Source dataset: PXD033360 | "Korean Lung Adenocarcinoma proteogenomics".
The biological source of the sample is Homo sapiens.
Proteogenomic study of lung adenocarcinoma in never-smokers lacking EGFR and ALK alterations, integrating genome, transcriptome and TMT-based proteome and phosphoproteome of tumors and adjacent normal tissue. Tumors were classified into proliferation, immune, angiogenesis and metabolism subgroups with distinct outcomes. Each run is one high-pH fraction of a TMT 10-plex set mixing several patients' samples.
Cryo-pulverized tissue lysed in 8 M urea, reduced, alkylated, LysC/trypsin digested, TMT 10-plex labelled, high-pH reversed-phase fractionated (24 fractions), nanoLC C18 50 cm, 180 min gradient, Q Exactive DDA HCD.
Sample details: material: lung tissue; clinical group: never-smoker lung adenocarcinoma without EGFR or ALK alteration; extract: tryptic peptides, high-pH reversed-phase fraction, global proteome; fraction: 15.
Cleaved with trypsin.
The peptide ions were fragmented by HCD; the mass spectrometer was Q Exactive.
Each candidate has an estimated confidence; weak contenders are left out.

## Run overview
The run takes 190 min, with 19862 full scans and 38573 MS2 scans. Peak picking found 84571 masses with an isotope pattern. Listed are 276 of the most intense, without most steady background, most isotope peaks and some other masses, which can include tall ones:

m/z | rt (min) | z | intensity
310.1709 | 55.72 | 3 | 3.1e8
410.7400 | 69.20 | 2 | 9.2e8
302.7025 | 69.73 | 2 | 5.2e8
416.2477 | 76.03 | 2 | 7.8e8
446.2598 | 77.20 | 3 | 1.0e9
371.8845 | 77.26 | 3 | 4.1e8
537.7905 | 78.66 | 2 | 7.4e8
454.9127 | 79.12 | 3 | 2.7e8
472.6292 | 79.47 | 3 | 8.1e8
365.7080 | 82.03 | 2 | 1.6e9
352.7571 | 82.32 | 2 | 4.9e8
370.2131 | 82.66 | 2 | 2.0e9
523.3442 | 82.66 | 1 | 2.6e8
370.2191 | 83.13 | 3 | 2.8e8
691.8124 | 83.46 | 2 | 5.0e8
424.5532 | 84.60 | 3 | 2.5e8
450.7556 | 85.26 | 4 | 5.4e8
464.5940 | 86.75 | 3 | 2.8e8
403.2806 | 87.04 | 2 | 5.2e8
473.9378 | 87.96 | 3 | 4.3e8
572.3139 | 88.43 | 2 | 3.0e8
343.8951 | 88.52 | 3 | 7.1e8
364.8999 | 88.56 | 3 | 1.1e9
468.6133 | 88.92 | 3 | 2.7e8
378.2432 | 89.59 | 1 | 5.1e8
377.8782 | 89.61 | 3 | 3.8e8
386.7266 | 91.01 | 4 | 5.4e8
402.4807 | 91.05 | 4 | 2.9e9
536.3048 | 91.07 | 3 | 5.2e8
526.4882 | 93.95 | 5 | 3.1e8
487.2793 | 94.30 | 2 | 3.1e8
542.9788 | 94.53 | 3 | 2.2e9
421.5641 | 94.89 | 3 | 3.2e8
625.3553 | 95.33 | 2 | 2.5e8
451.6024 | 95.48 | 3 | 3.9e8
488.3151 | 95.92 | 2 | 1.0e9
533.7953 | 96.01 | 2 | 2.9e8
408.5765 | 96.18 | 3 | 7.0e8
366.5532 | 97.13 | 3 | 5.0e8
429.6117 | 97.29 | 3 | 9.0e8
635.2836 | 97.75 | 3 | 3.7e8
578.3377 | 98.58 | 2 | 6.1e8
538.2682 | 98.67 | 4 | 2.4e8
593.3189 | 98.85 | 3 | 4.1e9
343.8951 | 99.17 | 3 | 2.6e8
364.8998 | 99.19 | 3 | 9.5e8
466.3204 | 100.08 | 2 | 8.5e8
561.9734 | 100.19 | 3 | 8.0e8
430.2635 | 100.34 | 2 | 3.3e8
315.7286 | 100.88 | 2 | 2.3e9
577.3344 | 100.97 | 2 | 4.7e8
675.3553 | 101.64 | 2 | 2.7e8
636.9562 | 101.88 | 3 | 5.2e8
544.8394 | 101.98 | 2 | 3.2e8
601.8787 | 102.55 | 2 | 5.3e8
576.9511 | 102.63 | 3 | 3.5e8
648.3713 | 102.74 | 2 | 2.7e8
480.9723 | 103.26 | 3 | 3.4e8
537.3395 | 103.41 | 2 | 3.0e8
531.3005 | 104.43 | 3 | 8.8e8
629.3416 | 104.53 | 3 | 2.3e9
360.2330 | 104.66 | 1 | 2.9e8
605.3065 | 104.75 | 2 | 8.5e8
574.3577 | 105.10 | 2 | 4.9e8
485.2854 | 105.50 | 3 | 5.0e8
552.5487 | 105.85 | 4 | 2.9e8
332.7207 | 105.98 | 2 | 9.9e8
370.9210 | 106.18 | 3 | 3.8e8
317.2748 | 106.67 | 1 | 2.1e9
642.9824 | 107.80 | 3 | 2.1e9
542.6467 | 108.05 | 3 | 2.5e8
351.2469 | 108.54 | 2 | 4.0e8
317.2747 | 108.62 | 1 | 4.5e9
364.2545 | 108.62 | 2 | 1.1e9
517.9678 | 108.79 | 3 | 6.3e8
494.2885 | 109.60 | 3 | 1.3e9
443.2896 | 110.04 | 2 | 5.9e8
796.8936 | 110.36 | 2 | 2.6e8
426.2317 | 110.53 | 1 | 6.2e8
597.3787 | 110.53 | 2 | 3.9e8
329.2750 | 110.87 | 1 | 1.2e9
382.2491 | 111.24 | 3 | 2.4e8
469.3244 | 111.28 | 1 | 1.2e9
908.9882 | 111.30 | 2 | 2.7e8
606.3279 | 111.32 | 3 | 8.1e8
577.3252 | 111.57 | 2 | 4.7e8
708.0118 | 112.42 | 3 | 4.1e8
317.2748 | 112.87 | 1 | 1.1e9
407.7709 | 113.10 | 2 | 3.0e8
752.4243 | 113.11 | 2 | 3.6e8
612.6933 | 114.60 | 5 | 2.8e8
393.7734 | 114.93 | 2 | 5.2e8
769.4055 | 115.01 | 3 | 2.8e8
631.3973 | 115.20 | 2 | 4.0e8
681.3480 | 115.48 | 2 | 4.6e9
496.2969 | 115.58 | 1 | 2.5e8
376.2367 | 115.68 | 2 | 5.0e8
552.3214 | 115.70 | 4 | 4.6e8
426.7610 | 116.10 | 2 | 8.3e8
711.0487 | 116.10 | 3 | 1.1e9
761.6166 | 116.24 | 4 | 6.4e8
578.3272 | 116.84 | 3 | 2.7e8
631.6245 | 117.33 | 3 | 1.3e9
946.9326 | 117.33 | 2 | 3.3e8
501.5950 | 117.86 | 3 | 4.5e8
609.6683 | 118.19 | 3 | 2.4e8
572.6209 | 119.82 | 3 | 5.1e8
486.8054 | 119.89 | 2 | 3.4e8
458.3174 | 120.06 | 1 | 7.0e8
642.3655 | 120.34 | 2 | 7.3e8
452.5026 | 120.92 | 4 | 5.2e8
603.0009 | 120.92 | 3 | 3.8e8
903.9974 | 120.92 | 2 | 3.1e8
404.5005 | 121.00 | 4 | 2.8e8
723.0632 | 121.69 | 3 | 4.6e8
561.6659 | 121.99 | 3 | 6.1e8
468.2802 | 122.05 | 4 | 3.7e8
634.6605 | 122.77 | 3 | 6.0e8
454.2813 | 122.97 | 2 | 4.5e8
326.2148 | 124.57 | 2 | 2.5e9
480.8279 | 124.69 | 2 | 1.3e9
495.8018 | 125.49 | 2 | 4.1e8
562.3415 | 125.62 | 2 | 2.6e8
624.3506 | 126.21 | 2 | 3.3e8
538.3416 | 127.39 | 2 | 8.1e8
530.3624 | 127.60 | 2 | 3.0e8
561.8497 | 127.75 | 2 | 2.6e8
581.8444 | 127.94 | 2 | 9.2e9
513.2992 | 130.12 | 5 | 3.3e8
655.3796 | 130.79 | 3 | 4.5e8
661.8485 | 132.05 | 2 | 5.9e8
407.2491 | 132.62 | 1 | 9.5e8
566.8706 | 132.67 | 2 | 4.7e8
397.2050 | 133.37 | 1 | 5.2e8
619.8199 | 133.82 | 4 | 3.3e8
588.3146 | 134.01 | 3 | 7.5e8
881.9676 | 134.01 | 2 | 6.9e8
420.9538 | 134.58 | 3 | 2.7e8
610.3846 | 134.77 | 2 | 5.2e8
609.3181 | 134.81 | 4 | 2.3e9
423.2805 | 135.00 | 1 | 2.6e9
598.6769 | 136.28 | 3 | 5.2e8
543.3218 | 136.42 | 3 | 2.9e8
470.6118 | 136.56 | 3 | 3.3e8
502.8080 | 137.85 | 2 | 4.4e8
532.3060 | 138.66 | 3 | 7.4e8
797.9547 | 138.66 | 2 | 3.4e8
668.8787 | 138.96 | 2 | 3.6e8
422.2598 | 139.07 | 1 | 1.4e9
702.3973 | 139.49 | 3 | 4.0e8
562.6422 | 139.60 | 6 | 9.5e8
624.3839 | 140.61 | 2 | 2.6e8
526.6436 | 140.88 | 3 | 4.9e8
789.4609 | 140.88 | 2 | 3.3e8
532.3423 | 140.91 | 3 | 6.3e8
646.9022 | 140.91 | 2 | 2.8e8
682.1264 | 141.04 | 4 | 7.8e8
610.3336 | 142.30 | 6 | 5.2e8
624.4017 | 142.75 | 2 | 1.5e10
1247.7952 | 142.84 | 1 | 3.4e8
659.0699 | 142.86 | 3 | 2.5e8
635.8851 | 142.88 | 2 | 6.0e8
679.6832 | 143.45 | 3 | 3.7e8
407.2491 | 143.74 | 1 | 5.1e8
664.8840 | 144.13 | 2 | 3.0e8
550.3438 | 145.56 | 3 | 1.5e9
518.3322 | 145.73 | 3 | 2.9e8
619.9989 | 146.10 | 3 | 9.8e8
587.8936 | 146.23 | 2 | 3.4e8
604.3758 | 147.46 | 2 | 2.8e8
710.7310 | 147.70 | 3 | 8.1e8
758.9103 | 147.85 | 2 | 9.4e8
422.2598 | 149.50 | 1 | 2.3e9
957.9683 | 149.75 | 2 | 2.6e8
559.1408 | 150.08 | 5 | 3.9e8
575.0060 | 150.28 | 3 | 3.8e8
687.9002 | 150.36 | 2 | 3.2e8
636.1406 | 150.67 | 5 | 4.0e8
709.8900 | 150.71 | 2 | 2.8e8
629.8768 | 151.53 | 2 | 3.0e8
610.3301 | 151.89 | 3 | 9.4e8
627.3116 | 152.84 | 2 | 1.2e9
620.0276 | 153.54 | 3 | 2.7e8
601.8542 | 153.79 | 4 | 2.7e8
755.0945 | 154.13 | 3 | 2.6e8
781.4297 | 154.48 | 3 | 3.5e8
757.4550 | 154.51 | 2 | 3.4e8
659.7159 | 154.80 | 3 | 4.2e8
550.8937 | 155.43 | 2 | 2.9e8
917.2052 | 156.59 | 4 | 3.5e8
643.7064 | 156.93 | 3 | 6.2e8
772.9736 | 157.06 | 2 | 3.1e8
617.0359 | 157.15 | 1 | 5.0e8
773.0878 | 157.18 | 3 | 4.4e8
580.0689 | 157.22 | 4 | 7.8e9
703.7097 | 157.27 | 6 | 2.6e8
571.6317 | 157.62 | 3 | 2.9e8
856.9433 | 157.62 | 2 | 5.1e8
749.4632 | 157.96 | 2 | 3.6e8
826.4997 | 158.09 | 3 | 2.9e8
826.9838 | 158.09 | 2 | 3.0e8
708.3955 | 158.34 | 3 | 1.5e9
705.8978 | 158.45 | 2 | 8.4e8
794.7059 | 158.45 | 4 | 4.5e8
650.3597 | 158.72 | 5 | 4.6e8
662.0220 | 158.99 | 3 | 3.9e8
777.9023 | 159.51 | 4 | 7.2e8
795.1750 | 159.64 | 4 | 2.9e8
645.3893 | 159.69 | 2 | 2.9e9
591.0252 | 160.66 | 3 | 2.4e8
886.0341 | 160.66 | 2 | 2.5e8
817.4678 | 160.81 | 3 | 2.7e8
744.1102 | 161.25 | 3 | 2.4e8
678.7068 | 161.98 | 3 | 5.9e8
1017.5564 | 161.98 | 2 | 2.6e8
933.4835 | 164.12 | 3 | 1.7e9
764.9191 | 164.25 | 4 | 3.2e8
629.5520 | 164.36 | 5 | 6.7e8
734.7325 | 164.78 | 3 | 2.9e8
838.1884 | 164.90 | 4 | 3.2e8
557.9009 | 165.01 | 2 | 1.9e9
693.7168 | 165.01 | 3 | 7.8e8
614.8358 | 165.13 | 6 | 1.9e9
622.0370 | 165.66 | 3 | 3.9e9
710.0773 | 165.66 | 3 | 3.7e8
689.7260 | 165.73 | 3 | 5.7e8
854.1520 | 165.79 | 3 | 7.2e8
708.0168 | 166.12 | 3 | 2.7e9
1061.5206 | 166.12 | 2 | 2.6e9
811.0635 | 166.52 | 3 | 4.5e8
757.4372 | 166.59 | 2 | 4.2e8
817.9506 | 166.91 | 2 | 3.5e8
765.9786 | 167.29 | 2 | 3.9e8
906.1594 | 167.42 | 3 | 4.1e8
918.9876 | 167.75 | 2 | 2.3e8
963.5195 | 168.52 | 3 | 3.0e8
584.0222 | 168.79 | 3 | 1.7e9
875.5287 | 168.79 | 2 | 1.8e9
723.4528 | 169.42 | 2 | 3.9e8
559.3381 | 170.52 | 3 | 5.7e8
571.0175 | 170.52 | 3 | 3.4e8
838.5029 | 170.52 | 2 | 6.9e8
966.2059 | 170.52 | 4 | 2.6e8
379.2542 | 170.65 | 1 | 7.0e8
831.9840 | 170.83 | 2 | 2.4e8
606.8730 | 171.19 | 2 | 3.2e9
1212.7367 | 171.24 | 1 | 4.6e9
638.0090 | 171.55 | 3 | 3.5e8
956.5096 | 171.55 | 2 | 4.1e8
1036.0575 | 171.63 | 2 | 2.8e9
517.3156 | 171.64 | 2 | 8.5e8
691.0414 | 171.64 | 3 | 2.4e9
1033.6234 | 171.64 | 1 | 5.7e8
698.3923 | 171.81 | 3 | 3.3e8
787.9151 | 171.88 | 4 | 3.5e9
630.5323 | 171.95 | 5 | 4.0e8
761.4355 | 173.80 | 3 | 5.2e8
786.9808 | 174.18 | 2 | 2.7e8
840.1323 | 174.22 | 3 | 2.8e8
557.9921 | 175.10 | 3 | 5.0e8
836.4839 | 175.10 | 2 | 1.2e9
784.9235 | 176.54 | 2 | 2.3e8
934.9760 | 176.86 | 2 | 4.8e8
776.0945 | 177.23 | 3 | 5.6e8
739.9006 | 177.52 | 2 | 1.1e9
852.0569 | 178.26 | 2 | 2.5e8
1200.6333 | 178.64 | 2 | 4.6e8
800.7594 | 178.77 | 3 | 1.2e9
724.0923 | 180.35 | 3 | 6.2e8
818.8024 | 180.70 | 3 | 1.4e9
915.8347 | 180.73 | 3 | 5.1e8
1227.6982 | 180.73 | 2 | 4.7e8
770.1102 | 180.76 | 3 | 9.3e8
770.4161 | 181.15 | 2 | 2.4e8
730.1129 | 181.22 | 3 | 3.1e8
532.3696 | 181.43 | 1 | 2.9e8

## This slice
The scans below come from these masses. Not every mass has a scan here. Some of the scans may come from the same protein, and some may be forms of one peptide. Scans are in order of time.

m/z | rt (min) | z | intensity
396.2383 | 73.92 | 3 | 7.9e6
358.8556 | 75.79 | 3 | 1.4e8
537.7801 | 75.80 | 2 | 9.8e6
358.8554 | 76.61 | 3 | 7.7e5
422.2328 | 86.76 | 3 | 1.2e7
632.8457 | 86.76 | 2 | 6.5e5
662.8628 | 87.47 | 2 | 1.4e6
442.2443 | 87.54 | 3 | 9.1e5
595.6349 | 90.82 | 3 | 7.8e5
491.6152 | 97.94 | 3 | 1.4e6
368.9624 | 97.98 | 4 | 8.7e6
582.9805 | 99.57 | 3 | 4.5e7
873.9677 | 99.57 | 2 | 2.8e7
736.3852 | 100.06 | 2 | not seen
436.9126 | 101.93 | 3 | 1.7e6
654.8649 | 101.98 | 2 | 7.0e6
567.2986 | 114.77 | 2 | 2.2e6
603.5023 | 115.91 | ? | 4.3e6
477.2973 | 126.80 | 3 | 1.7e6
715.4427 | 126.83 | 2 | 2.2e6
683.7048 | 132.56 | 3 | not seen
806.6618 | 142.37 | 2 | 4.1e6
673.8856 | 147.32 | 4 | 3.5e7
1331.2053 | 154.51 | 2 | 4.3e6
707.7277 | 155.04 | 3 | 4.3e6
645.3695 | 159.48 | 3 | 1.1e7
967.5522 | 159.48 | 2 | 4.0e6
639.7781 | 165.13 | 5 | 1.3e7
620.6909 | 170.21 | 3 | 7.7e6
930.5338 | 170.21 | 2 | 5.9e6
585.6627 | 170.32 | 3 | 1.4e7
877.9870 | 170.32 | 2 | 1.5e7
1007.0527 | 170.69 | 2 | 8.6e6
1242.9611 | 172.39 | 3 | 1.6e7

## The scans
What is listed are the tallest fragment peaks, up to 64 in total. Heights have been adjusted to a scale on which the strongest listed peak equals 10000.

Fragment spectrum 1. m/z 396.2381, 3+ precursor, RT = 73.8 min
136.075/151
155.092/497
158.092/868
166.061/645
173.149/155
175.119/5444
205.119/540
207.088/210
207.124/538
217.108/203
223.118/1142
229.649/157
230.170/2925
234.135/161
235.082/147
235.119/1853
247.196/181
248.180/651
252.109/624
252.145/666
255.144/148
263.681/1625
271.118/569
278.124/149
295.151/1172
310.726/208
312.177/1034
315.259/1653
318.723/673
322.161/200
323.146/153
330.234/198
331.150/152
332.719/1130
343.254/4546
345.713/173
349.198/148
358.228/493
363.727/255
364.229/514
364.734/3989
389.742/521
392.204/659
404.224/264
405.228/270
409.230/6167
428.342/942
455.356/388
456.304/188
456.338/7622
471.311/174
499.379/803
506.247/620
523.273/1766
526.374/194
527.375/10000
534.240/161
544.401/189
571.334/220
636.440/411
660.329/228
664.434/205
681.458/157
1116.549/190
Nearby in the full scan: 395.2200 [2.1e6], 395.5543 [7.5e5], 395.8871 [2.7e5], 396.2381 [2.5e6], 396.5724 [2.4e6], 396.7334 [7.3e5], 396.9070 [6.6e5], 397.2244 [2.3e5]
Labelled peaks: y1 at 175.119, y2 at 312.177, y3 at 409.230, y3++ at 205.119, y4 at 523.273, y5 at 660.329, b1 at 343.254, b2 at 456.338, b3 at 527.375, b4 at 664.434, b4++ at 332.719, b5++ at 389.742, y1-NH3 at 158.092, y2-NH3 at 295.151, y3-NH3 at 392.204, y4-NH3 at 506.247, a1 at 315.259, a2 at 428.342, a3 at 499.379, a4 at 636.440, internal-PH-CO at 207.124, internal-PH at 235.119, internal-HN at 252.109, internal-AHN at 323.146, cleaved tag at 230.170
Sequences that fit:
- (+229.16)-LLAHNPHR 99%
Protein: Neutral alpha-glucosidase AB (GANAB, Q14697)

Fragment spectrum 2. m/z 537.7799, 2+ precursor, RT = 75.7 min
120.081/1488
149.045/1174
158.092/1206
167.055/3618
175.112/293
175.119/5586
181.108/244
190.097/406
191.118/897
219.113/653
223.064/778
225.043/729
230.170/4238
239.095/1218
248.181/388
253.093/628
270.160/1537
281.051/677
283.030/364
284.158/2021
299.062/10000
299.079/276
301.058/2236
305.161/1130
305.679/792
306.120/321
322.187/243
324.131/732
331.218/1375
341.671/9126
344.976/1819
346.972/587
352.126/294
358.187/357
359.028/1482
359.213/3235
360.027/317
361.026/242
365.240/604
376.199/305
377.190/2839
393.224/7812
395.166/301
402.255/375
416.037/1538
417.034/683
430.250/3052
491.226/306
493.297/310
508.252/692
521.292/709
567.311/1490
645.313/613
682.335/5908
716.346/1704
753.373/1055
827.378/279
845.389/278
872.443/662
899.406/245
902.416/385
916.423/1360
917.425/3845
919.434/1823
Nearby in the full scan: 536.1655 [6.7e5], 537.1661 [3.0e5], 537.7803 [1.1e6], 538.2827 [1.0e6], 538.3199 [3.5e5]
Labelled peaks: y1 at 175.119, y2 at 322.187, y3 at 393.224, y4 at 508.252, y5 at 645.313, y6 at 716.346, b1 at 359.213, b2 at 430.250, b3 at 567.311, b4 at 682.335, b4++ at 341.671, b5 at 753.373, b5++ at 377.190, y1-NH3 at 158.092, y2-NH3 at 305.161, y3-NH3 at 376.199, y4-NH3 at 491.226, a1 at 331.218, a2 at 402.255, internal-AF-CO at 191.118, internal-AF at 219.113, internal-HD at 253.093, internal-AHD at 324.131, internal-AHDA at 395.166, immonium F at 120.081, cleaved tag at 230.170
Sequences that fit:
- (+229.16)-EAHDAFR 99%
Protein: Spectrin alpha chain, non-erythrocytic 1 (SPTAN1, Q13813)

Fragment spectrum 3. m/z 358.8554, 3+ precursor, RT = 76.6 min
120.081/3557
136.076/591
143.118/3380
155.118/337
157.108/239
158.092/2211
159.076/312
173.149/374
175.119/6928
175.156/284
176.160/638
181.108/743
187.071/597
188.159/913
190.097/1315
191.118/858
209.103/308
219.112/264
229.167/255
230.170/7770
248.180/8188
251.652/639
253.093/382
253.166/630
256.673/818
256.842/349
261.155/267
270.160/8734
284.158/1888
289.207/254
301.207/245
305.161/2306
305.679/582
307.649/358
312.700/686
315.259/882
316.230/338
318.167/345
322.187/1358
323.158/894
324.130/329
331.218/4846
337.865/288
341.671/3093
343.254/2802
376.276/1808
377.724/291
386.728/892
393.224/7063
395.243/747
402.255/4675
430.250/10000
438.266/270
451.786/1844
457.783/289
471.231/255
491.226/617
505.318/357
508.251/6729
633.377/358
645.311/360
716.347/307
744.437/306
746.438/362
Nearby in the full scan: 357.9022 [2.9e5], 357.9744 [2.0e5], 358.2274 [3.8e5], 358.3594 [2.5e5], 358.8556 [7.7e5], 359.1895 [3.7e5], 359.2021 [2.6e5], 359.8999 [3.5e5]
Same neutral mass as scan 2, at another charge. Shared peaks include scan 2's b2, b4++, y1, y2, y3, y4, y5 and y6.
Labelled peaks: y1 at 175.119, y2 at 322.187, y3 at 393.224, y4 at 508.251, y5 at 645.311, y5++ at 323.158, y6 at 716.347, b2 at 430.250, b3++ at 284.158, b4++ at 341.671, y1-H2O at 157.108, y1-NH3 at 158.092, y2-NH3 at 305.161, y4-NH3 at 491.226, a1 at 331.218, a2 at 402.255, internal-DA-CO at 159.076, internal-AH-CO at 181.108, internal-DA at 187.071, internal-AF-CO at 191.118, internal-AH at 209.103, internal-AF at 219.112, internal-HD at 253.093, internal-AHD at 324.130, immonium F at 120.081, cleaved tag at 230.170
Sequences that fit:
- (+229.16)-EAHDAFR 99%
Protein: Spectrin alpha chain, non-erythrocytic 1 (SPTAN1, Q13813)

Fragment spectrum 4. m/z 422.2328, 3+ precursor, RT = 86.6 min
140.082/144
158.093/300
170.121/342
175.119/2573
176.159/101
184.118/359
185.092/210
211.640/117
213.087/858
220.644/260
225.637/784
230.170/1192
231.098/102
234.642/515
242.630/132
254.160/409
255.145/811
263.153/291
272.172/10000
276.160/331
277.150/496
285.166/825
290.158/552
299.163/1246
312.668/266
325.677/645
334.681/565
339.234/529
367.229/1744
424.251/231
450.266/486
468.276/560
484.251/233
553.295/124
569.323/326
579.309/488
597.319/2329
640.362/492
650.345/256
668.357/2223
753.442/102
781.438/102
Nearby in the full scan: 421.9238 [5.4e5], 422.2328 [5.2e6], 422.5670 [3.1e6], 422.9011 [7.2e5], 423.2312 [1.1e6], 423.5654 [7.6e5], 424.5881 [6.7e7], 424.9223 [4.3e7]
Labelled peaks: y1 at 175.119, y2 at 272.172, y4 at 484.251, y4++ at 242.630, b1 at 367.229, b1++ at 184.118, b2 at 468.276, b2++ at 234.642, b3 at 597.319, b3++ at 299.163, b4 at 668.357, b4++ at 334.681, b5 at 781.438, y1-NH3 at 158.093, y2-H2O at 254.160, y2-NH3 at 255.145, b2-H2O at 450.266, b2-H2O++ at 225.637, b3-H2O at 579.309, b3-H2O++ at 290.158, b4-H2O at 650.345, b4-H2O++ at 325.677, a1 at 339.234, a3 at 569.323, a4 at 640.362, a5 at 753.442, internal-PD-CO at 185.092, internal-PD at 213.087, internal-TE at 231.098, cleaved tag at 230.170
Sequences that fit:
- (+229.16)-HTEAIPDPR 99%
Protein: Sarcoplasmic/endoplasmic reticulum calcium ATPase 3 (ATP2A3, Q93084)

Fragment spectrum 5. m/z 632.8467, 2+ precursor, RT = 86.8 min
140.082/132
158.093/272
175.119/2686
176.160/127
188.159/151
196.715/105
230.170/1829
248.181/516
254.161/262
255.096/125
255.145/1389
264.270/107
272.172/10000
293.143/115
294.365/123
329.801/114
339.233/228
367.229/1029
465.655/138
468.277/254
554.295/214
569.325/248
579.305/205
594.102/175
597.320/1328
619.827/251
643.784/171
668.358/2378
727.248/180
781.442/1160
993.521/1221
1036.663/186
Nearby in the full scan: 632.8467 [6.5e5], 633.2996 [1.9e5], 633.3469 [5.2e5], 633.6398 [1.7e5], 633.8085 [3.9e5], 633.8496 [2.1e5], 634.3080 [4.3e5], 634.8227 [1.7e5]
Same neutral mass as scan 4, in a different charge state and at about the same time. Recurring here: that scan's b1, b2, b3, b4, b5, y1 and y2.
Labelled peaks: y1 at 175.119, y2 at 272.172, b1 at 367.229, b2 at 468.277, b3 at 597.320, b4 at 668.358, b5 at 781.442, b7 at 993.521, y1-NH3 at 158.093, y2-H2O at 254.161, y2-NH3 at 255.145, b3-H2O at 579.305, a1 at 339.233, a3 at 569.325, cleaved tag at 230.170
Sequences that fit:
- (+229.16)-HTEAIPDPR 99%
Protein: Sarcoplasmic/endoplasmic reticulum calcium ATPase 3 (ATP2A3, Q93084)

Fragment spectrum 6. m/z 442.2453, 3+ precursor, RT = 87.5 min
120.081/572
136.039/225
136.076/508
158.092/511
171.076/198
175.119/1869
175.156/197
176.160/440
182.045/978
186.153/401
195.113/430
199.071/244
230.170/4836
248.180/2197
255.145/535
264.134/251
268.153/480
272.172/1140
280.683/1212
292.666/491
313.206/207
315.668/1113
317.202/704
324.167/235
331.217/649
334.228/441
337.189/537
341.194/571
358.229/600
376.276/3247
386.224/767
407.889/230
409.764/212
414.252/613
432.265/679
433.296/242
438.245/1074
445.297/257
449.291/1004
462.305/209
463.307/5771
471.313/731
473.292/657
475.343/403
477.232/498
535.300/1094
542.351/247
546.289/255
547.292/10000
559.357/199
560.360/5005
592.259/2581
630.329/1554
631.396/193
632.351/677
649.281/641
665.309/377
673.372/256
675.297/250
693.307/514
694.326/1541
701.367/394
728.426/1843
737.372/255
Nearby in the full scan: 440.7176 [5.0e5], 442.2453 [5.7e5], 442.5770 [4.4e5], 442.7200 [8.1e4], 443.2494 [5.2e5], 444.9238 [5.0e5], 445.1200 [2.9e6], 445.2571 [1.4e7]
Labelled peaks: y1 at 376.276, y2 at 463.307, y3 at 560.360, y3++ at 280.683, y4 at 631.396, b1 at 331.217, b2 at 432.265, b3 at 547.292, b4 at 694.326, y2-H2O at 445.297, y3-H2O at 542.351, y3-NH3++ at 272.172, b2-H2O at 414.252, b4-CH4SO at 630.329, b5-CH4SO at 701.367, cleaved tag at 230.170
Sequences that fit:
- (+229.16)-TTDM(+15.99)APSK(+229.16) 99%
Protein: Microtubule-associated protein 4 (MAP4, P27816)

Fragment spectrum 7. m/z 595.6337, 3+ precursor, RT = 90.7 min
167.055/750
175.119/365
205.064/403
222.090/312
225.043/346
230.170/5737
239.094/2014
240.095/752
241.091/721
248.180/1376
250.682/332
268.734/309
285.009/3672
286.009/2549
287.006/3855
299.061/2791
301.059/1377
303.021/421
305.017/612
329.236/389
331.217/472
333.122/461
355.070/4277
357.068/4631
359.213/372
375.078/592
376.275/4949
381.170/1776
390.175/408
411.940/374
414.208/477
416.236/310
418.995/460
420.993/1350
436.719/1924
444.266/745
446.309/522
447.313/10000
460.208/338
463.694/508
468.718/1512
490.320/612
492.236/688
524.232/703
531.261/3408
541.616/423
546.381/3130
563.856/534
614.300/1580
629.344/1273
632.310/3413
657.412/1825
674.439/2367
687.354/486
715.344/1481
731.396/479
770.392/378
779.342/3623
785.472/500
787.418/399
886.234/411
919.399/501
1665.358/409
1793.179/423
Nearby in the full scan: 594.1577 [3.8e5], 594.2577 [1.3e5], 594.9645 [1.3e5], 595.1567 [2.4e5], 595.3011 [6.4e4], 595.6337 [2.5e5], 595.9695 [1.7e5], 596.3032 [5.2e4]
Labelled peaks: y1 at 376.275, y2 at 447.313, y3 at 546.381, y4 at 674.439, b1 at 359.213, b2 at 416.236, b3 at 531.261, b4 at 632.310, b5 at 779.342, y4-NH3 at 657.412, y5-NH3 at 785.472, b4-H2O at 614.300, b5-CH4SO at 715.344, b7-CH4SO at 919.399, a1 at 331.217, internal-M(+15.99)GQ at 333.122, cleaved tag at 230.170
Sequences that fit:
- (+229.16)-EGDTM(+15.99)M(+15.99)GQQVAK(+229.16) 99%
Protein: Prostaglandin reductase 1 (PTGR1, Q14914)

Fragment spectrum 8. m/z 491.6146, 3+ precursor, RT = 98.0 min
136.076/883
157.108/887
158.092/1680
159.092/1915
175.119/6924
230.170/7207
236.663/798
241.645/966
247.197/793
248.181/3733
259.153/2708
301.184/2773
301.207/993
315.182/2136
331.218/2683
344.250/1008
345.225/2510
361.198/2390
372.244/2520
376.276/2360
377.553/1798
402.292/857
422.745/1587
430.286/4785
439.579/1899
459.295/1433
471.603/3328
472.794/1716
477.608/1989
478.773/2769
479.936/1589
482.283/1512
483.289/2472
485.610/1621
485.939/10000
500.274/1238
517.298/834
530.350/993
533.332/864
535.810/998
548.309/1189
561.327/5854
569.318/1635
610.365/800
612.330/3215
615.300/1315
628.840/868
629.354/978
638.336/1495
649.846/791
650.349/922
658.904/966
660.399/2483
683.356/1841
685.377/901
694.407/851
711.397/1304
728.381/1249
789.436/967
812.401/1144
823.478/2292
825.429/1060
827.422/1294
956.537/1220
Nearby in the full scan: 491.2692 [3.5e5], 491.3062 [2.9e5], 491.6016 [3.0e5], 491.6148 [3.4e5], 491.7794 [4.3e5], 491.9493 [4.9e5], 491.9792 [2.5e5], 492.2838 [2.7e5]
Labelled peaks: y1 at 175.119, y2 at 361.198, y3 at 517.298, y3++ at 259.153, y6++ at 422.745, b3 at 629.354, b3++ at 315.182, b6 at 956.537, b6++ at 478.773, y1-H2O at 157.108, y1-NH3 at 158.092, y3-NH3 at 500.274, y4-NH3 at 615.300, y5-NH3 at 728.381, b2-NH3 at 483.289, b3-NH3 at 612.330, b4-NH3 at 711.397, b7-NH3++ at 548.309, precursor-H2O+++ at 485.610, precursor-NH3+++ at 485.939, immonium W at 159.092, cleaved tag at 230.170
Sequences that fit:
- (+229.16)-RNEVLDRWR 95%
Protein: Spectrin alpha chain, non-erythrocytic 1 (SPTAN1, Q13813)

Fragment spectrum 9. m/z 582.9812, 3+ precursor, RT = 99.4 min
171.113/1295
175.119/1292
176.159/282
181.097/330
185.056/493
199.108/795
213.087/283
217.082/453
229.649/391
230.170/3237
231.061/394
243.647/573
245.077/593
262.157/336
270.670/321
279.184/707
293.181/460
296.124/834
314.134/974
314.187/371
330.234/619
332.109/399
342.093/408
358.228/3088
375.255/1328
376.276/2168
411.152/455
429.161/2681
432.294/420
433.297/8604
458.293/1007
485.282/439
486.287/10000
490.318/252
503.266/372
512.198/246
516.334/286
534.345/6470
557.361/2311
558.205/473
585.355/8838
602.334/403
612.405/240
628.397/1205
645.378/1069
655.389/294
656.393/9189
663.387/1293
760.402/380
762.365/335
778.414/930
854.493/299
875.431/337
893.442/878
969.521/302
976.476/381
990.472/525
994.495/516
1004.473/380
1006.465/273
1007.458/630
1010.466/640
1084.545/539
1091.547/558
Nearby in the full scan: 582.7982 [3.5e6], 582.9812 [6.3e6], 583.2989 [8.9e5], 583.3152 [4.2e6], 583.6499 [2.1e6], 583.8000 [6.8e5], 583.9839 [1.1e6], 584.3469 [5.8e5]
Labelled peaks: y1 at 376.276, y2 at 433.297, y3 at 534.345, y4 at 663.387, y5 at 778.414, y6 at 893.442, y7 at 994.495, y8 at 1091.547, b1 at 358.228, b2 at 486.287, b3 at 585.355, b4 at 656.393, b6 at 854.493, b7 at 969.521, b8 at 1084.545, y3-H2O at 516.334, y4-H2O at 645.378, y5-H2O at 760.402, y6-H2O at 875.431, y7-H2O at 976.476, a1 at 330.234, a2 at 458.293, a3 at 557.361, a4 at 628.397, internal-VA at 171.113, internal-PT-H2O at 181.097, internal-PT at 199.108, internal-TD at 217.082, internal-DD at 231.061, internal-DE at 245.077, internal-PTD-H2O at 296.124, internal-PTD at 314.134, internal-TDD at 332.109, internal-PTDD at 429.161, internal-PTDDE at 558.205, cleaved tag at 230.170
Sequences that fit:
- (+229.16)-QQVAPTDDETGK(+229.16) 99%
Protein: Spectrin alpha chain, non-erythrocytic 1 (SPTAN1, Q13813)

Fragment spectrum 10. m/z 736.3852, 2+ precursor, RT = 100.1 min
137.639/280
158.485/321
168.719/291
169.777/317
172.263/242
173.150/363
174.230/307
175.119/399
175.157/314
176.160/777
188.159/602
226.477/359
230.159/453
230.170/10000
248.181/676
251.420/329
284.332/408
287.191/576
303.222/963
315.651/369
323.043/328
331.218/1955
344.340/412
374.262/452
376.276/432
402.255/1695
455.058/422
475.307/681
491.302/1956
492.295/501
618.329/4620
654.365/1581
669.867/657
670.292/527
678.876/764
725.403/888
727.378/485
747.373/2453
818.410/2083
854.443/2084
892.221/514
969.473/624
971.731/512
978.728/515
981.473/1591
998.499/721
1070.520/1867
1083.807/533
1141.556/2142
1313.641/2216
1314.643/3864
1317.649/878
Labelled peaks: y2 at 491.302, y3 at 654.365, y4 at 725.403, y5 at 854.443, y6 at 969.473, y7 at 1070.520, y8 at 1141.556, b1 at 331.218, b2 at 402.255, b4 at 618.329, b5 at 747.373, b6 at 818.410, b7 at 981.473, b8++ at 669.867, a1 at 303.222, a2 at 374.262, a3 at 475.307, precursor-H2O++ at 727.378, cleaved tag at 230.170
Sequences that fit:
- (+229.16)-TATDEAYK(+229.16)D 99%
Protein: Spectrin alpha chain, non-erythrocytic 1 (SPTAN1, Q13813)

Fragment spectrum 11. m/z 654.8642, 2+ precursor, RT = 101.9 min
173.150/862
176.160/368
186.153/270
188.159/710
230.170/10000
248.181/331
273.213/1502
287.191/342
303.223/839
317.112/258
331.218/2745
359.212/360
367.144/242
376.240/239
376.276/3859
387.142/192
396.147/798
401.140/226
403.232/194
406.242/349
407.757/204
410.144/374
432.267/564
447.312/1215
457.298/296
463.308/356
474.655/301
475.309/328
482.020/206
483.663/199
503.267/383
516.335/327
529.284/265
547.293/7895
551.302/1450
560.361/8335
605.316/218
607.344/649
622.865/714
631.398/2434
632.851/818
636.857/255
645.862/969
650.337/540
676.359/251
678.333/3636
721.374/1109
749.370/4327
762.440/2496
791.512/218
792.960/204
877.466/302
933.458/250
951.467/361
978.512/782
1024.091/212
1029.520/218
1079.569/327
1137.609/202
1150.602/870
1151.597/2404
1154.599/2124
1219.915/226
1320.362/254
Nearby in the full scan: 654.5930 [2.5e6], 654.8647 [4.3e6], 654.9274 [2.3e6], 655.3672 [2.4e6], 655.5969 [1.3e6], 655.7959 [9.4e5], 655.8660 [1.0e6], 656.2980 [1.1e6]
Relative to scan 6, this peptide measures about 16.00 Da lighter. The peaks in common include scan 6's b1, b2, b3, y1, y2, y3 and y4. Moved by the same mass: that scan's b4 to 678.333.
Labelled peaks: y1 at 376.276, y2 at 463.308, y3 at 560.361, y4 at 631.398, y5 at 762.440, y6 at 877.466, y7 at 978.512, b1 at 331.218, b2 at 432.267, b3 at 547.293, b4 at 678.333, b5 at 749.370, b7 at 933.458, b3-H2O at 529.284, a1 at 303.223, a4 at 650.337, a5 at 721.374, precursor-H2O++ at 645.862, cleaved tag at 230.170
Sequences that fit:
- (+229.16)-TTDMAPSK(+229.16) 99%
Protein: Microtubule-associated protein 4 (MAP4, P27816)

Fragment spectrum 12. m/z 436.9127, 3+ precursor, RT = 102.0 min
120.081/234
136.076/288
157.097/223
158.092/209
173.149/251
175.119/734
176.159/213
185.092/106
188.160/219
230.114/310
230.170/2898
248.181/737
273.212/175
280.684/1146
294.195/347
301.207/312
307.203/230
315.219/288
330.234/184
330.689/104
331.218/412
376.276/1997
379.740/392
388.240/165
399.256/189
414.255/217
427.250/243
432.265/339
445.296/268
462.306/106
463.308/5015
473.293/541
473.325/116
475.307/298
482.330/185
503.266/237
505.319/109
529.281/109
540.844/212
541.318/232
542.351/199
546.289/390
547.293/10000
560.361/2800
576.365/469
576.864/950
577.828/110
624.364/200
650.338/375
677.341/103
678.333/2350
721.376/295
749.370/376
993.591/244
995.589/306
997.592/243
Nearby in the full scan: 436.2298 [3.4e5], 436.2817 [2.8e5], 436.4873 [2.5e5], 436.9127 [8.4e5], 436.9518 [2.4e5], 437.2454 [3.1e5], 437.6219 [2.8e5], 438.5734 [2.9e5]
Same neutral mass as scan 11, at another charge and at about the same time. Recurring here: that scan's b1, b2, b3, b4, b5, y1, y2 and y3.
Labelled peaks: y1 at 376.276, y2 at 463.308, y3 at 560.361, y3++ at 280.684, b1 at 331.218, b2 at 432.265, b3 at 547.293, b4 at 678.333, b5 at 749.370, y2-H2O at 445.296, y3-H2O at 542.351, b2-H2O at 414.255, b3-H2O at 529.281, a4 at 650.338, a5 at 721.376, internal-PS-CO at 157.097, internal-PS at 185.092, cleaved tag at 230.170
Sequences that fit:
- (+229.16)-TTDMAPSK(+229.16) 99%
Protein: Microtubule-associated protein 4 (MAP4, P27816)

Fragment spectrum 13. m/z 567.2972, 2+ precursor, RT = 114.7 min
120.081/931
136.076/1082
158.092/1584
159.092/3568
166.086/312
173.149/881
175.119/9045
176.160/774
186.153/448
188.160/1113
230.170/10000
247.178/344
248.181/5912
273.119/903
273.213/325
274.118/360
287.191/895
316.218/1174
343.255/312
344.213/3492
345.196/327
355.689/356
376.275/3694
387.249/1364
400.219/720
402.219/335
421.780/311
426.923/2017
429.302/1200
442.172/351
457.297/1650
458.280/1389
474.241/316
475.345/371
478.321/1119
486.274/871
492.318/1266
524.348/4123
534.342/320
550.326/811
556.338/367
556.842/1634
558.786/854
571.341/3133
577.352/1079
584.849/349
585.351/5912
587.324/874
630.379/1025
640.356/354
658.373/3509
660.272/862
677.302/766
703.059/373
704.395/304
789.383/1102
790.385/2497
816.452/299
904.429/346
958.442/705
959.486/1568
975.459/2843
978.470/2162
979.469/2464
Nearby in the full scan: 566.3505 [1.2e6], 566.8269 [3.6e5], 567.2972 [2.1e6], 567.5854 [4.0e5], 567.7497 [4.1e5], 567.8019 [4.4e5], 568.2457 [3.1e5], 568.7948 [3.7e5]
Labelled peaks: y1 at 175.119, y5 at 677.302, y6 at 790.385, b1 at 344.213, b2 at 457.297, b3 at 571.341, b4 at 658.373, b6 at 959.486, y1-NH3 at 158.092, y2-NH3 at 273.119, y5-NH3 at 660.272, b4-H2O at 640.356, a1 at 316.218, a2 at 429.302, a4 at 630.379, precursor-NH3++ at 558.786, immonium W at 159.092, cleaved tag at 230.170
Sequences that fit:
- (+229.16)-NLNSWDR 70%
- something unlisted 30%
Protein: NLR family member X1 (NLRX1, Q86UT6), if the peptide is right

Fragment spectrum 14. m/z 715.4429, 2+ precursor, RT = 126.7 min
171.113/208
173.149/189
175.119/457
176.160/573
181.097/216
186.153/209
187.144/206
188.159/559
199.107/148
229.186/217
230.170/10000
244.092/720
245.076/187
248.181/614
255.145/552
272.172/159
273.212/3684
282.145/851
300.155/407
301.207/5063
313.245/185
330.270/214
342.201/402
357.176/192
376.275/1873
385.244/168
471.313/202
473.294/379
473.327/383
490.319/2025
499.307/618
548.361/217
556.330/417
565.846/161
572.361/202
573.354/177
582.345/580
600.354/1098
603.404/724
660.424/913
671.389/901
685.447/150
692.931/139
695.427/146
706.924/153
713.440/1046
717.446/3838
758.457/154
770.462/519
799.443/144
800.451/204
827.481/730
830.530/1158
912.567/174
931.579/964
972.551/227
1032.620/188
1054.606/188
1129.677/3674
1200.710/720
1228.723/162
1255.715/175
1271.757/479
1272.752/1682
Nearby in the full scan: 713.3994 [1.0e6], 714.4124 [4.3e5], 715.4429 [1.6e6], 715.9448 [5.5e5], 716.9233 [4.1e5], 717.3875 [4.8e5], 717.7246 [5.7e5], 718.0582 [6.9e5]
Labelled peaks: y1 at 376.275, y2 at 490.319, y3 at 603.404, y4 at 660.424, y5 at 717.446, y6 at 830.530, y7 at 931.579, y8 at 1032.620, y9 at 1129.677, b1 at 301.207, b3 at 499.307, b4 at 600.354, b5 at 713.440, b6 at 770.462, b7 at 827.481, b9 at 1054.606, y2-NH3 at 473.294, b4-H2O at 582.345, b5-H2O at 695.427, a1 at 273.212, a3 at 471.313, a4 at 572.361, a5 at 685.447, precursor-NH3++ at 706.924, internal-IG at 171.113, internal-PT-H2O at 181.097, internal-PT at 199.107, internal-PTT-H2O at 282.145, internal-PTT at 300.155, cleaved tag at 230.170
Sequences that fit:
- (+229.16)-APTTIGGLNK(+229.16) 99%
Protein: Microtubule-associated protein 4 (MAP4, P27816)

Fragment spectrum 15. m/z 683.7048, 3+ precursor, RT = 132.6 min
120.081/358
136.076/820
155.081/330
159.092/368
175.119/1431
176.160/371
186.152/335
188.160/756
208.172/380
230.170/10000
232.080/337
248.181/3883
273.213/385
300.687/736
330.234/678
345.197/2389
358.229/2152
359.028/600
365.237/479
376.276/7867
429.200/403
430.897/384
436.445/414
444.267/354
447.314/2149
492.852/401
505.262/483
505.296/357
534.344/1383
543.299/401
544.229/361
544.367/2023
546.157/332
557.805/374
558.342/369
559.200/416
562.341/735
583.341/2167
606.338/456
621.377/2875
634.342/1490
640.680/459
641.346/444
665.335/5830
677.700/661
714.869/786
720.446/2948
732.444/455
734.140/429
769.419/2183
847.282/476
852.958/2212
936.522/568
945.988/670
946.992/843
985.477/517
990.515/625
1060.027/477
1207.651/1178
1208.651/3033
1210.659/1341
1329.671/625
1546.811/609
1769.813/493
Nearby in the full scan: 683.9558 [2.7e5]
Labelled peaks: y1 at 376.276, y2 at 447.314, y3 at 534.344, y4 at 621.377, y5 at 720.446, y7 at 936.522, y13++ at 852.958, b1 at 345.197, b2 at 444.267, b3++ at 300.687, b9 at 1329.671, b9++ at 665.335, b10++ at 714.869, b3-NH3 at 583.341, b4-NH3 at 769.419, precursor-H2O+++ at 677.700, internal-PTET at 429.200, internal-PTETD at 544.229, immonium W at 159.092, cleaved tag at 230.170
Sequences that fit:
- (+229.16)-DVRWPTETDVSSAK(+229.16) 99%
Protein: Microtubule-associated protein 4 (MAP4, P27816)
Apparently also in the isolation window: (+229.16)-QFEGLADK(+229.16) [z=2] - b2 at 505.296, y3 at 562.341, b3 at 634.342, y5 at 732.444, b7 at 990.515

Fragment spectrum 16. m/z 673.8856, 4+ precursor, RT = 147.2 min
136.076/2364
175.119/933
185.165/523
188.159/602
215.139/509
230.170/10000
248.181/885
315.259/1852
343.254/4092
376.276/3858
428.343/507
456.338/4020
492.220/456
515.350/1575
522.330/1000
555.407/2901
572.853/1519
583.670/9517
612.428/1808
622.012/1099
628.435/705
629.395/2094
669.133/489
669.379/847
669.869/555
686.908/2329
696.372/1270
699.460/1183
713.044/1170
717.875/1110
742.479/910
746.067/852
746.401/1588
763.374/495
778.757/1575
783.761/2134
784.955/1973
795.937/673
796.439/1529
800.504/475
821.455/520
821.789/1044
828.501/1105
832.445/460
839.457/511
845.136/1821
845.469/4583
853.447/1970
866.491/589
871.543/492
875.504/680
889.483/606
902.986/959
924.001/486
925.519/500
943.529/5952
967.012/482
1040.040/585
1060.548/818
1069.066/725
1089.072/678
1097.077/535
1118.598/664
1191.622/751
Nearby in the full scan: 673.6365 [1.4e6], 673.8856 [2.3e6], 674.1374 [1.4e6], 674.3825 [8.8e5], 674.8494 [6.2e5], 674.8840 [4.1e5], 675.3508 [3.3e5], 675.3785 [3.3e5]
Labelled peaks: y1 at 376.276, y7++ at 522.330, y8++ at 572.853, y9++ at 629.395, y10++ at 686.908, y13+++ at 583.670, y14+++ at 622.012, y17++ at 1069.066, y17+++ at 713.044, y18++ at 1118.598, y18+++ at 746.067, y19+++ at 783.761, b1 at 343.254, b2 at 456.338, b3 at 555.407, b4 at 612.428, b5 at 699.460, b6 at 828.501, b7 at 943.529, b11++ at 717.875, b14++ at 853.447, b15++ at 902.986, b16++ at 967.012, y2-NH3 at 515.350, y3-NH3 at 628.435, y4-NH3 at 742.479, y12-NH3++ at 784.955, y13-NH3++ at 866.491, y14-NH3++ at 924.001, y17-NH3++ at 1060.548, b7-H2O at 925.519, a1 at 315.259, a2 at 428.343, a6 at 800.504, precursor-H2O++++ at 669.133, precursor-NH3++++ at 669.379, internal-LT at 215.139, internal-DYGR at 492.220, immonium Y at 136.076, cleaved tag at 230.170, y18+++ 13C at 746.401
Sequences that fit:
- (+229.16)-LLVGSEDYGRDLTGVQNLRK(+229.16) via the M+1 peak 99%
Protein: Spectrin alpha chain, non-erythrocytic 1 (SPTAN1, Q13813)

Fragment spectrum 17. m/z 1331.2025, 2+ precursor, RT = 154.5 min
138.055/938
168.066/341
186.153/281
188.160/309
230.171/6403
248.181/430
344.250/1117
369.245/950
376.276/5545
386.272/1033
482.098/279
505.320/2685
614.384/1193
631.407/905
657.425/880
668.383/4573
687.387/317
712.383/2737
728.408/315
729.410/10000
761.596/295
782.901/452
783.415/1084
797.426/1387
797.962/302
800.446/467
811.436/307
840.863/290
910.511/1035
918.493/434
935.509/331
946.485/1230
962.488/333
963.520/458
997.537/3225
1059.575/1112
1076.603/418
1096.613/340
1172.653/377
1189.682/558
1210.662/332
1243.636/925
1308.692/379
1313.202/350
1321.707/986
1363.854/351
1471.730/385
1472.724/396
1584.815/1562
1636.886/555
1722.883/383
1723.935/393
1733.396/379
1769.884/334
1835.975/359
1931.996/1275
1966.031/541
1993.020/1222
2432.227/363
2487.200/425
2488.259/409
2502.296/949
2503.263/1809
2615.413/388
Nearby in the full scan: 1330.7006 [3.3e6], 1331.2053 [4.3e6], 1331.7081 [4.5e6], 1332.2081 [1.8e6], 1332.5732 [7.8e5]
Labelled peaks: y1 at 376.276, y2 at 505.320, y3 at 668.383, y4 at 797.426, y5 at 910.511, y6 at 997.537, y7 at 1096.613, y8 at 1210.662, y10 at 1471.730, y11 at 1584.815, y14 at 1931.996, b1 at 386.272, b3 at 614.384, b4 at 729.410, b5 at 800.446, b6 at 963.520, b7 at 1076.603, b8 at 1189.682, b11++ at 782.901, b15 at 1993.020, b4-NH3 at 712.383, b5-NH3 at 783.415, b6-NH3 at 946.485, b7-NH3 at 1059.575, b8-NH3 at 1172.653, precursor-H2O++ at 1321.707, cleaved tag at 230.171, y10 13C at 1472.724
Sequences that fit:
- (+229.16)-RVEDAYILTC(+57.02)NVSLEYEK(+229.16) via the M+1 peak 99%
Protein: T-complex protein 1 subunit zeta (CCT6A, P40227)

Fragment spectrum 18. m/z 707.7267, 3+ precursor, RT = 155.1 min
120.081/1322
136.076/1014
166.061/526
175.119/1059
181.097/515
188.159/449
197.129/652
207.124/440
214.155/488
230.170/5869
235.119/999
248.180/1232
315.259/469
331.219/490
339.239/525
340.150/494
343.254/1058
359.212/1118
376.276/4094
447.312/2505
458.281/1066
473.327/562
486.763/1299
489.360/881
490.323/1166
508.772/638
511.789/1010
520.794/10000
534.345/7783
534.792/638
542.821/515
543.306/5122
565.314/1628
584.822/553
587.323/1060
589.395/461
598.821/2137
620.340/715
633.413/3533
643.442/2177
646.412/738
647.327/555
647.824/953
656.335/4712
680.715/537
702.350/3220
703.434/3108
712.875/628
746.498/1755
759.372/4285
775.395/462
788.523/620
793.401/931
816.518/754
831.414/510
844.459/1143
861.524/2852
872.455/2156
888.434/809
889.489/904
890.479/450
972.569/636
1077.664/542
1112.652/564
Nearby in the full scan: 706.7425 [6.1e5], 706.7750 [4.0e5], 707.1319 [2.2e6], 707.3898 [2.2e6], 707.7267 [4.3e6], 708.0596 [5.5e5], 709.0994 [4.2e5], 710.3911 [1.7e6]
Labelled peaks: y1 at 376.276, y2 at 447.312, y3 at 534.345, y4 at 633.413, y5 at 746.498, y6 at 861.524, b1 at 359.212, b2 at 458.281, b3 at 587.323, b4 at 702.350, b5 at 759.372, b6 at 872.455, a1 at 331.219, a6 at 844.459, cleaved tag at 230.170
Sequences that fit:
- (+229.16)-EVEDGLM(+15.99)LQDLVSAK(+229.16) 90%
Protein: Germinal-center associated nuclear protein (MCM3AP, O60318)
Apparently also in the isolation window: (+229.16)-IFVGGIPHNC(+57.02)GETELREYFK(+229.16) [z=4] - b2 at 490.323, b3 at 589.395, b4 at 646.412, b5 at 703.434, b6 at 816.518

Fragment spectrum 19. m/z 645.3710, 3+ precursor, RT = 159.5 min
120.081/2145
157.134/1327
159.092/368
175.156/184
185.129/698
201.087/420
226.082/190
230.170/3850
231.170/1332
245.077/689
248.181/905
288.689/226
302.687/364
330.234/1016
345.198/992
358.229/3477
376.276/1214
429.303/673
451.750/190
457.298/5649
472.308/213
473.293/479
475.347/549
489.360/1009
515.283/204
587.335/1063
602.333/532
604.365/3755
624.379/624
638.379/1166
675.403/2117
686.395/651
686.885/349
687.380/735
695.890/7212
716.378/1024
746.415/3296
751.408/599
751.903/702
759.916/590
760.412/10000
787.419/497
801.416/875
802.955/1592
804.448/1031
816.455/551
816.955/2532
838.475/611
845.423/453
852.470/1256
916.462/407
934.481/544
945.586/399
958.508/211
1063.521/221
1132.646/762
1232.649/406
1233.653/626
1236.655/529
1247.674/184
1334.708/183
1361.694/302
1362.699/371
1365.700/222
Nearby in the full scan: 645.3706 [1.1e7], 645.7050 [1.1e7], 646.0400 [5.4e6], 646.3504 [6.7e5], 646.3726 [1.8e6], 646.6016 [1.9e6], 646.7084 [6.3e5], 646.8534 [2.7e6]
Labelled peaks: y2 at 231.170, b1 at 358.229, b2 at 457.298, b3 at 604.365, b4 at 675.403, b5 at 804.448, b7++ at 638.379, b8++ at 695.890, b9++ at 760.412, b10++ at 816.955, b11++ at 852.470, b3-NH3 at 587.335, b5-NH3 at 787.419, b8-H2O++ at 686.885, b8-NH3++ at 687.380, b9-H2O++ at 751.408, b9-NH3++ at 751.903, a1 at 330.234, a2 at 429.303, internal-IA-CO at 157.134, internal-IA at 185.129, internal-AE at 201.087, internal-DE at 245.077, internal-NK(+229.16) at 472.308, internal-K(+229.16)D at 473.293, internal-K(+229.16)DE at 602.333, internal-ENK(+229.16)D at 716.378, immonium F at 120.081, cleaved tag at 230.170
Sequences that fit:
- (+229.16)-QVFAENK(+229.16)DEIALV 99%
Protein: X-ray repair cross-complementing protein 5 (XRCC5, P13010)

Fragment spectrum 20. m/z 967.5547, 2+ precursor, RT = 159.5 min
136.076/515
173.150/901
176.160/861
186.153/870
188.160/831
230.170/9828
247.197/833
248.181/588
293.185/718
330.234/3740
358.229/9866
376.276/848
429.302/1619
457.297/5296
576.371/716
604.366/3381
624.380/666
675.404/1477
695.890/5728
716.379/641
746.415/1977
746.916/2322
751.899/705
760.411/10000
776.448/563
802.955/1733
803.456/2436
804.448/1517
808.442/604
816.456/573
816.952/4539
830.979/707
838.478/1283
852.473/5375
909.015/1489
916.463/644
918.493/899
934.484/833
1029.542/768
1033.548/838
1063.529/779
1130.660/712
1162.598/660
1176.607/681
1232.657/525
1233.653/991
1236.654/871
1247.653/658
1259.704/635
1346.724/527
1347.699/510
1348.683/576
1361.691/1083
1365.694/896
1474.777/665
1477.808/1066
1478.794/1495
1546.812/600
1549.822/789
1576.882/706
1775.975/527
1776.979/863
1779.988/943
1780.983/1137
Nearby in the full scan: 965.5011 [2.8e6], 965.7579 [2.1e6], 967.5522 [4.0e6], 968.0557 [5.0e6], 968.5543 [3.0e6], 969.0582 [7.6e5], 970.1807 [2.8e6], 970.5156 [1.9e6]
The same neutral mass as scan 19, in a different charge state and at about the same time. Shared peaks include that scan's b2, b3, b4, b5, b8++, b9++, b10++ and b11++.
Labelled peaks: y8 at 1130.660, y9 at 1259.704, y11 at 1477.808, y12 at 1576.882, b1 at 358.229, b2 at 457.297, b3 at 604.366, b4 at 675.404, b5 at 804.448, b6 at 918.493, b8++ at 695.890, b9++ at 760.411, b10++ at 816.952, b11++ at 852.473, b12++ at 909.015, b9-NH3++ at 751.899, b10-NH3++ at 808.442, a1 at 330.234, a2 at 429.302, a3 at 576.371, a5 at 776.448, internal-ENK(+229.16)D at 716.379, cleaved tag at 230.170
Sequences that fit:
- (+229.16)-QVFAENK(+229.16)DEIALV 99%
Protein: X-ray repair cross-complementing protein 5 (XRCC5, P13010)

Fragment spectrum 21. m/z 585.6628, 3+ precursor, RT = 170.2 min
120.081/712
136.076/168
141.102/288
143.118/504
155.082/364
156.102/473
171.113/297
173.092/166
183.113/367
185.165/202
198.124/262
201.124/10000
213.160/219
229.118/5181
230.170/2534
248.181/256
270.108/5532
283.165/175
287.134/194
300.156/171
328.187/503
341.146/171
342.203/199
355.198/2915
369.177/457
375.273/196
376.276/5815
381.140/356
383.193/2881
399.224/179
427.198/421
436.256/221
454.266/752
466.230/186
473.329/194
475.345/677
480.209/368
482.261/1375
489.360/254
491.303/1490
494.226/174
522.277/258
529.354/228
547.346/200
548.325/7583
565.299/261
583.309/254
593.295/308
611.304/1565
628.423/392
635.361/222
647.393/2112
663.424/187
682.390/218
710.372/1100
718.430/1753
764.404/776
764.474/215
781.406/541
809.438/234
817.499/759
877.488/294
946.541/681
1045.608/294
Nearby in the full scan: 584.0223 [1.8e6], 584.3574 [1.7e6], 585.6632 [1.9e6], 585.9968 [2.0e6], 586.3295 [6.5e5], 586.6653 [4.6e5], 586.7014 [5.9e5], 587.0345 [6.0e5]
Labelled peaks: y1 at 376.276, y2 at 491.303, y3 at 548.325, y4 at 647.393, y5 at 718.430, y6 at 817.499, y7 at 946.541, y8 at 1045.608, b2 at 229.118, b3 at 328.187, b5 at 482.261, b7 at 710.372, b8 at 809.438, a2 at 201.124, a5 at 454.266, internal-VA-CO at 143.118, internal-PG at 155.082, internal-VA at 171.113, internal-IV-CO at 185.165, internal-IV at 213.160, internal-PGD at 270.108, internal-EVA at 300.156, internal-IVE at 342.203, internal-VPGD at 369.177, internal-PGDI at 383.193, internal-VEVA at 399.224, internal-PGDIVE at 611.304, cleaved tag at 230.170
Sequences that fit:
- DIVPGDIVEVAVGDK(+229.16) 99%
Protein: Sarcoplasmic/endoplasmic reticulum calcium ATPase 3 (ATP2A3, Q93084) (or a close relative)

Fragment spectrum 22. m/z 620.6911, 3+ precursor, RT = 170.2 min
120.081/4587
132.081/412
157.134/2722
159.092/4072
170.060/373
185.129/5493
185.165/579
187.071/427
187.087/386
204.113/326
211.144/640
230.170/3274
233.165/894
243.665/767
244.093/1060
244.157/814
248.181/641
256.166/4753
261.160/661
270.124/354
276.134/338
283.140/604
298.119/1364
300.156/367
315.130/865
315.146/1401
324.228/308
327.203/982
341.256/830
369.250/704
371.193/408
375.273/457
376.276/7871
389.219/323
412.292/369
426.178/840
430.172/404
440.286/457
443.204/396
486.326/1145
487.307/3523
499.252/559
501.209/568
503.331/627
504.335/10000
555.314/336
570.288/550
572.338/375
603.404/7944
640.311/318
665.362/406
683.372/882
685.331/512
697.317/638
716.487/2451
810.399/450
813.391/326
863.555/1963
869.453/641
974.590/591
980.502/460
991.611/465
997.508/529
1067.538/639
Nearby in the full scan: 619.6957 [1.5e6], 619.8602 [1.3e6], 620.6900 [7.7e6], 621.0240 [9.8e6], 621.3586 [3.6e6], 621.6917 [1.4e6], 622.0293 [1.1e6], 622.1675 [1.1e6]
Labelled peaks: y1 at 376.276, y2 at 504.335, y3 at 603.404, y4 at 716.487, y5 at 863.555, y6 at 991.611, b2 at 185.129, b3 at 256.166, b4 at 369.250, b5 at 440.286, b6 at 555.314, b7 at 683.372, b8 at 869.453, b9 at 997.508, y2-H2O at 486.326, y2-NH3 at 487.307, y2-NH3++ at 244.157, y6-NH3 at 974.590, b7-H2O at 665.362, a2 at 157.134, a4 at 341.256, a5 at 412.292, internal-AD at 187.071, internal-FL-CO at 233.165, internal-DQ at 244.093, internal-FL at 261.160, internal-QF at 276.134, internal-LAD at 300.156, internal-ADQ at 315.130, internal-QW at 315.146, internal-AALA at 327.203, internal-ALAD at 371.193, internal-QFL at 389.219, internal-DQW at 430.172, internal-QWQ at 443.204, internal-ADQW at 501.209, immonium F at 120.081, immonium W at 159.092, cleaved tag at 230.170
Sequences that fit:
- LAALADQWQFLVQK(+229.16) 99%
Protein: Spectrin alpha chain, non-erythrocytic 1 (SPTAN1, Q13813)

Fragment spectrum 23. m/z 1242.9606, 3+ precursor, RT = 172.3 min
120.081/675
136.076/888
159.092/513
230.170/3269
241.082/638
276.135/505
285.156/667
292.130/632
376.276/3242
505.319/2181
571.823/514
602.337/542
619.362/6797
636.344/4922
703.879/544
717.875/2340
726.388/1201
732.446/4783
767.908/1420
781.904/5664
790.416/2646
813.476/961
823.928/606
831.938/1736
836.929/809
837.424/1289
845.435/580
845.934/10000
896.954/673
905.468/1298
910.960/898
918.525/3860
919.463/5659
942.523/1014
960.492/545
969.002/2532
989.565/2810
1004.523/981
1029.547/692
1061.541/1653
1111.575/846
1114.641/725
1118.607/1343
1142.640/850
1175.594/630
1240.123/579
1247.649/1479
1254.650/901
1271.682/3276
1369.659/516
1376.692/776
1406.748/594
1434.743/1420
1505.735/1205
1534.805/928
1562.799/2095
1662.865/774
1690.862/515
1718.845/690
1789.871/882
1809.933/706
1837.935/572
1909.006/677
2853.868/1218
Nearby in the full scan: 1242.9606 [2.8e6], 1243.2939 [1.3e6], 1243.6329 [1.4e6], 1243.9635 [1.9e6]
Labelled peaks: y1 at 376.276, y2 at 505.319, y3 at 619.362, y4 at 732.446, y5 at 918.525, y6 at 989.565, y7 at 1118.607, y8 at 1247.649, y9 at 1376.692, y10 at 1505.735, y12 at 1718.845, y13 at 1789.871, b5 at 813.476, b6 at 942.523, b7 at 1029.547, b8 at 1142.640, b8++ at 571.823, b9 at 1271.682, b9++ at 636.344, b10 at 1434.743, b10++ at 717.875, b11 at 1562.799, b11++ at 781.904, b12 at 1690.862, b12++ at 845.934, b13 at 1837.935, b13++ at 919.463, b14++ at 969.002, b15++ at 1004.523, b16++ at 1061.541, b18++ at 1175.594, b19++ at 1240.123, y3-NH3 at 602.337, b9-NH3 at 1254.650, b12-H2O++ at 836.929, b12-NH3++ at 837.424, b13-NH3++ at 910.960, b14-NH3++ at 960.492, a8 at 1114.641, a10 at 1406.748, a11 at 1534.805, a12 at 1662.865, a13 at 1809.933, internal-QF at 276.135, internal-VAN at 285.156, internal-YQ at 292.130, immonium F at 120.081, immonium Y at 136.076, immonium W at 159.092, cleaved tag at 230.170
Sequences that fit:
- (+229.16)-GQRLEESLEYQQFVANVEEEEAWINEK(+229.16) via the M+1 peak 99%
Protein: Spectrin alpha chain, non-erythrocytic 1 (SPTAN1, Q13813)

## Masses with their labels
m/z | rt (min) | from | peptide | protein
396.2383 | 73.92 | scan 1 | (+229.16)-LLAHNPHR | GANAB
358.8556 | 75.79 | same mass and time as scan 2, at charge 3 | (+229.16)-EAHDAFR | SPTAN1
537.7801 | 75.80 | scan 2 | (+229.16)-EAHDAFR | SPTAN1
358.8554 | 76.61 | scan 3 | (+229.16)-EAHDAFR | SPTAN1
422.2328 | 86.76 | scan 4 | (+229.16)-HTEAIPDPR | ATP2A3
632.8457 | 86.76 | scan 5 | (+229.16)-HTEAIPDPR | ATP2A3
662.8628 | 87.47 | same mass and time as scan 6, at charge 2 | (+229.16)-TTDM(+15.99)APSK(+229.16) | MAP4
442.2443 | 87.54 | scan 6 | (+229.16)-TTDM(+15.99)APSK(+229.16) | MAP4
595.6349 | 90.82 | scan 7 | (+229.16)-EGDTM(+15.99)M(+15.99)GQQVAK(+229.16) | PTGR1
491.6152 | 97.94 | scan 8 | (+229.16)-RNEVLDRWR | SPTAN1
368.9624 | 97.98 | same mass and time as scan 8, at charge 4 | (+229.16)-RNEVLDRWR | SPTAN1
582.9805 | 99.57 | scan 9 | (+229.16)-QQVAPTDDETGK(+229.16) | SPTAN1
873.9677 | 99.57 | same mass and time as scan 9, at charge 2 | (+229.16)-QQVAPTDDETGK(+229.16) | SPTAN1
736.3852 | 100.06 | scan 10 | (+229.16)-TATDEAYK(+229.16)D | SPTAN1
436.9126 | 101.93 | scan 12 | (+229.16)-TTDMAPSK(+229.16) | MAP4
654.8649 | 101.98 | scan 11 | (+229.16)-TTDMAPSK(+229.16) | MAP4
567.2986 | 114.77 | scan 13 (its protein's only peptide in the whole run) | (+229.16)-NLNSWDR (uncertain) | NLRX1, if the peptide is right (rests on one peptide)
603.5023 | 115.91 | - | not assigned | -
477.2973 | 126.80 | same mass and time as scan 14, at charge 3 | (+229.16)-APTTIGGLNK(+229.16) | MAP4
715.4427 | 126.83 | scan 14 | (+229.16)-APTTIGGLNK(+229.16) | MAP4
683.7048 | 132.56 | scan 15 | (+229.16)-DVRWPTETDVSSAK(+229.16) | MAP4
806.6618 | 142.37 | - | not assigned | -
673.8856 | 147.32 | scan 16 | (+229.16)-LLVGSEDYGRDLTGVQNLRK(+229.16) via the M+1 peak | SPTAN1
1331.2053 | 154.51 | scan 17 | (+229.16)-RVEDAYILTC(+57.02)NVSLEYEK(+229.16) via the M+1 peak | CCT6A
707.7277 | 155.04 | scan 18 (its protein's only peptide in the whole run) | (+229.16)-EVEDGLM(+15.99)LQDLVSAK(+229.16) | MCM3AP (rests on one peptide)
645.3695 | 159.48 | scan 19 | (+229.16)-QVFAENK(+229.16)DEIALV | XRCC5
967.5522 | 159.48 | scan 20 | (+229.16)-QVFAENK(+229.16)DEIALV | XRCC5
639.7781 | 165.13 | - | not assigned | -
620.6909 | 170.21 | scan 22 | LAALADQWQFLVQK(+229.16) | SPTAN1
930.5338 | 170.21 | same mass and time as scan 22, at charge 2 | LAALADQWQFLVQK(+229.16) | SPTAN1
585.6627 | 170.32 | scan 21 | DIVPGDIVEVAVGDK(+229.16) | ATP2A3 (or a close relative)
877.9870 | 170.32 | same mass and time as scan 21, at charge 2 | DIVPGDIVEVAVGDK(+229.16) | ATP2A3 (or a close relative)
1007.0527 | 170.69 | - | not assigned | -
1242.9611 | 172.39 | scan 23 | (+229.16)-GQRLEESLEYQQFVANVEEEEAWINEK(+229.16) via the M+1 peak | SPTAN1

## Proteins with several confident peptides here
- Scans 2, 3, 8, 9, 10, 16, 22 and 23: 7 peptides of Spectrin alpha chain, non-erythrocytic 1 (SPTAN1, Q13813). These scans cover residues 595-603, 958-969, 1526-1534, 1633-1646, 1785-1804, 1863-1889 and 2131-2137 of its 2472 residues.
- Scans 4, 5 and 21: 2 peptides of Sarcoplasmic/endoplasmic reticulum calcium ATPase 3 (ATP2A3, Q93084). These scans cover residues 144-158 and 190-198 of its 999 residues. 1 of the peptides could also come from a close relative.
- Scans 6, 11, 12, 14 and 15: 3 peptides of Microtubule-associated protein 4 (MAP4, P27816). These scans cover residues 247-254, 319-332 and 729-738 of its 1152 residues.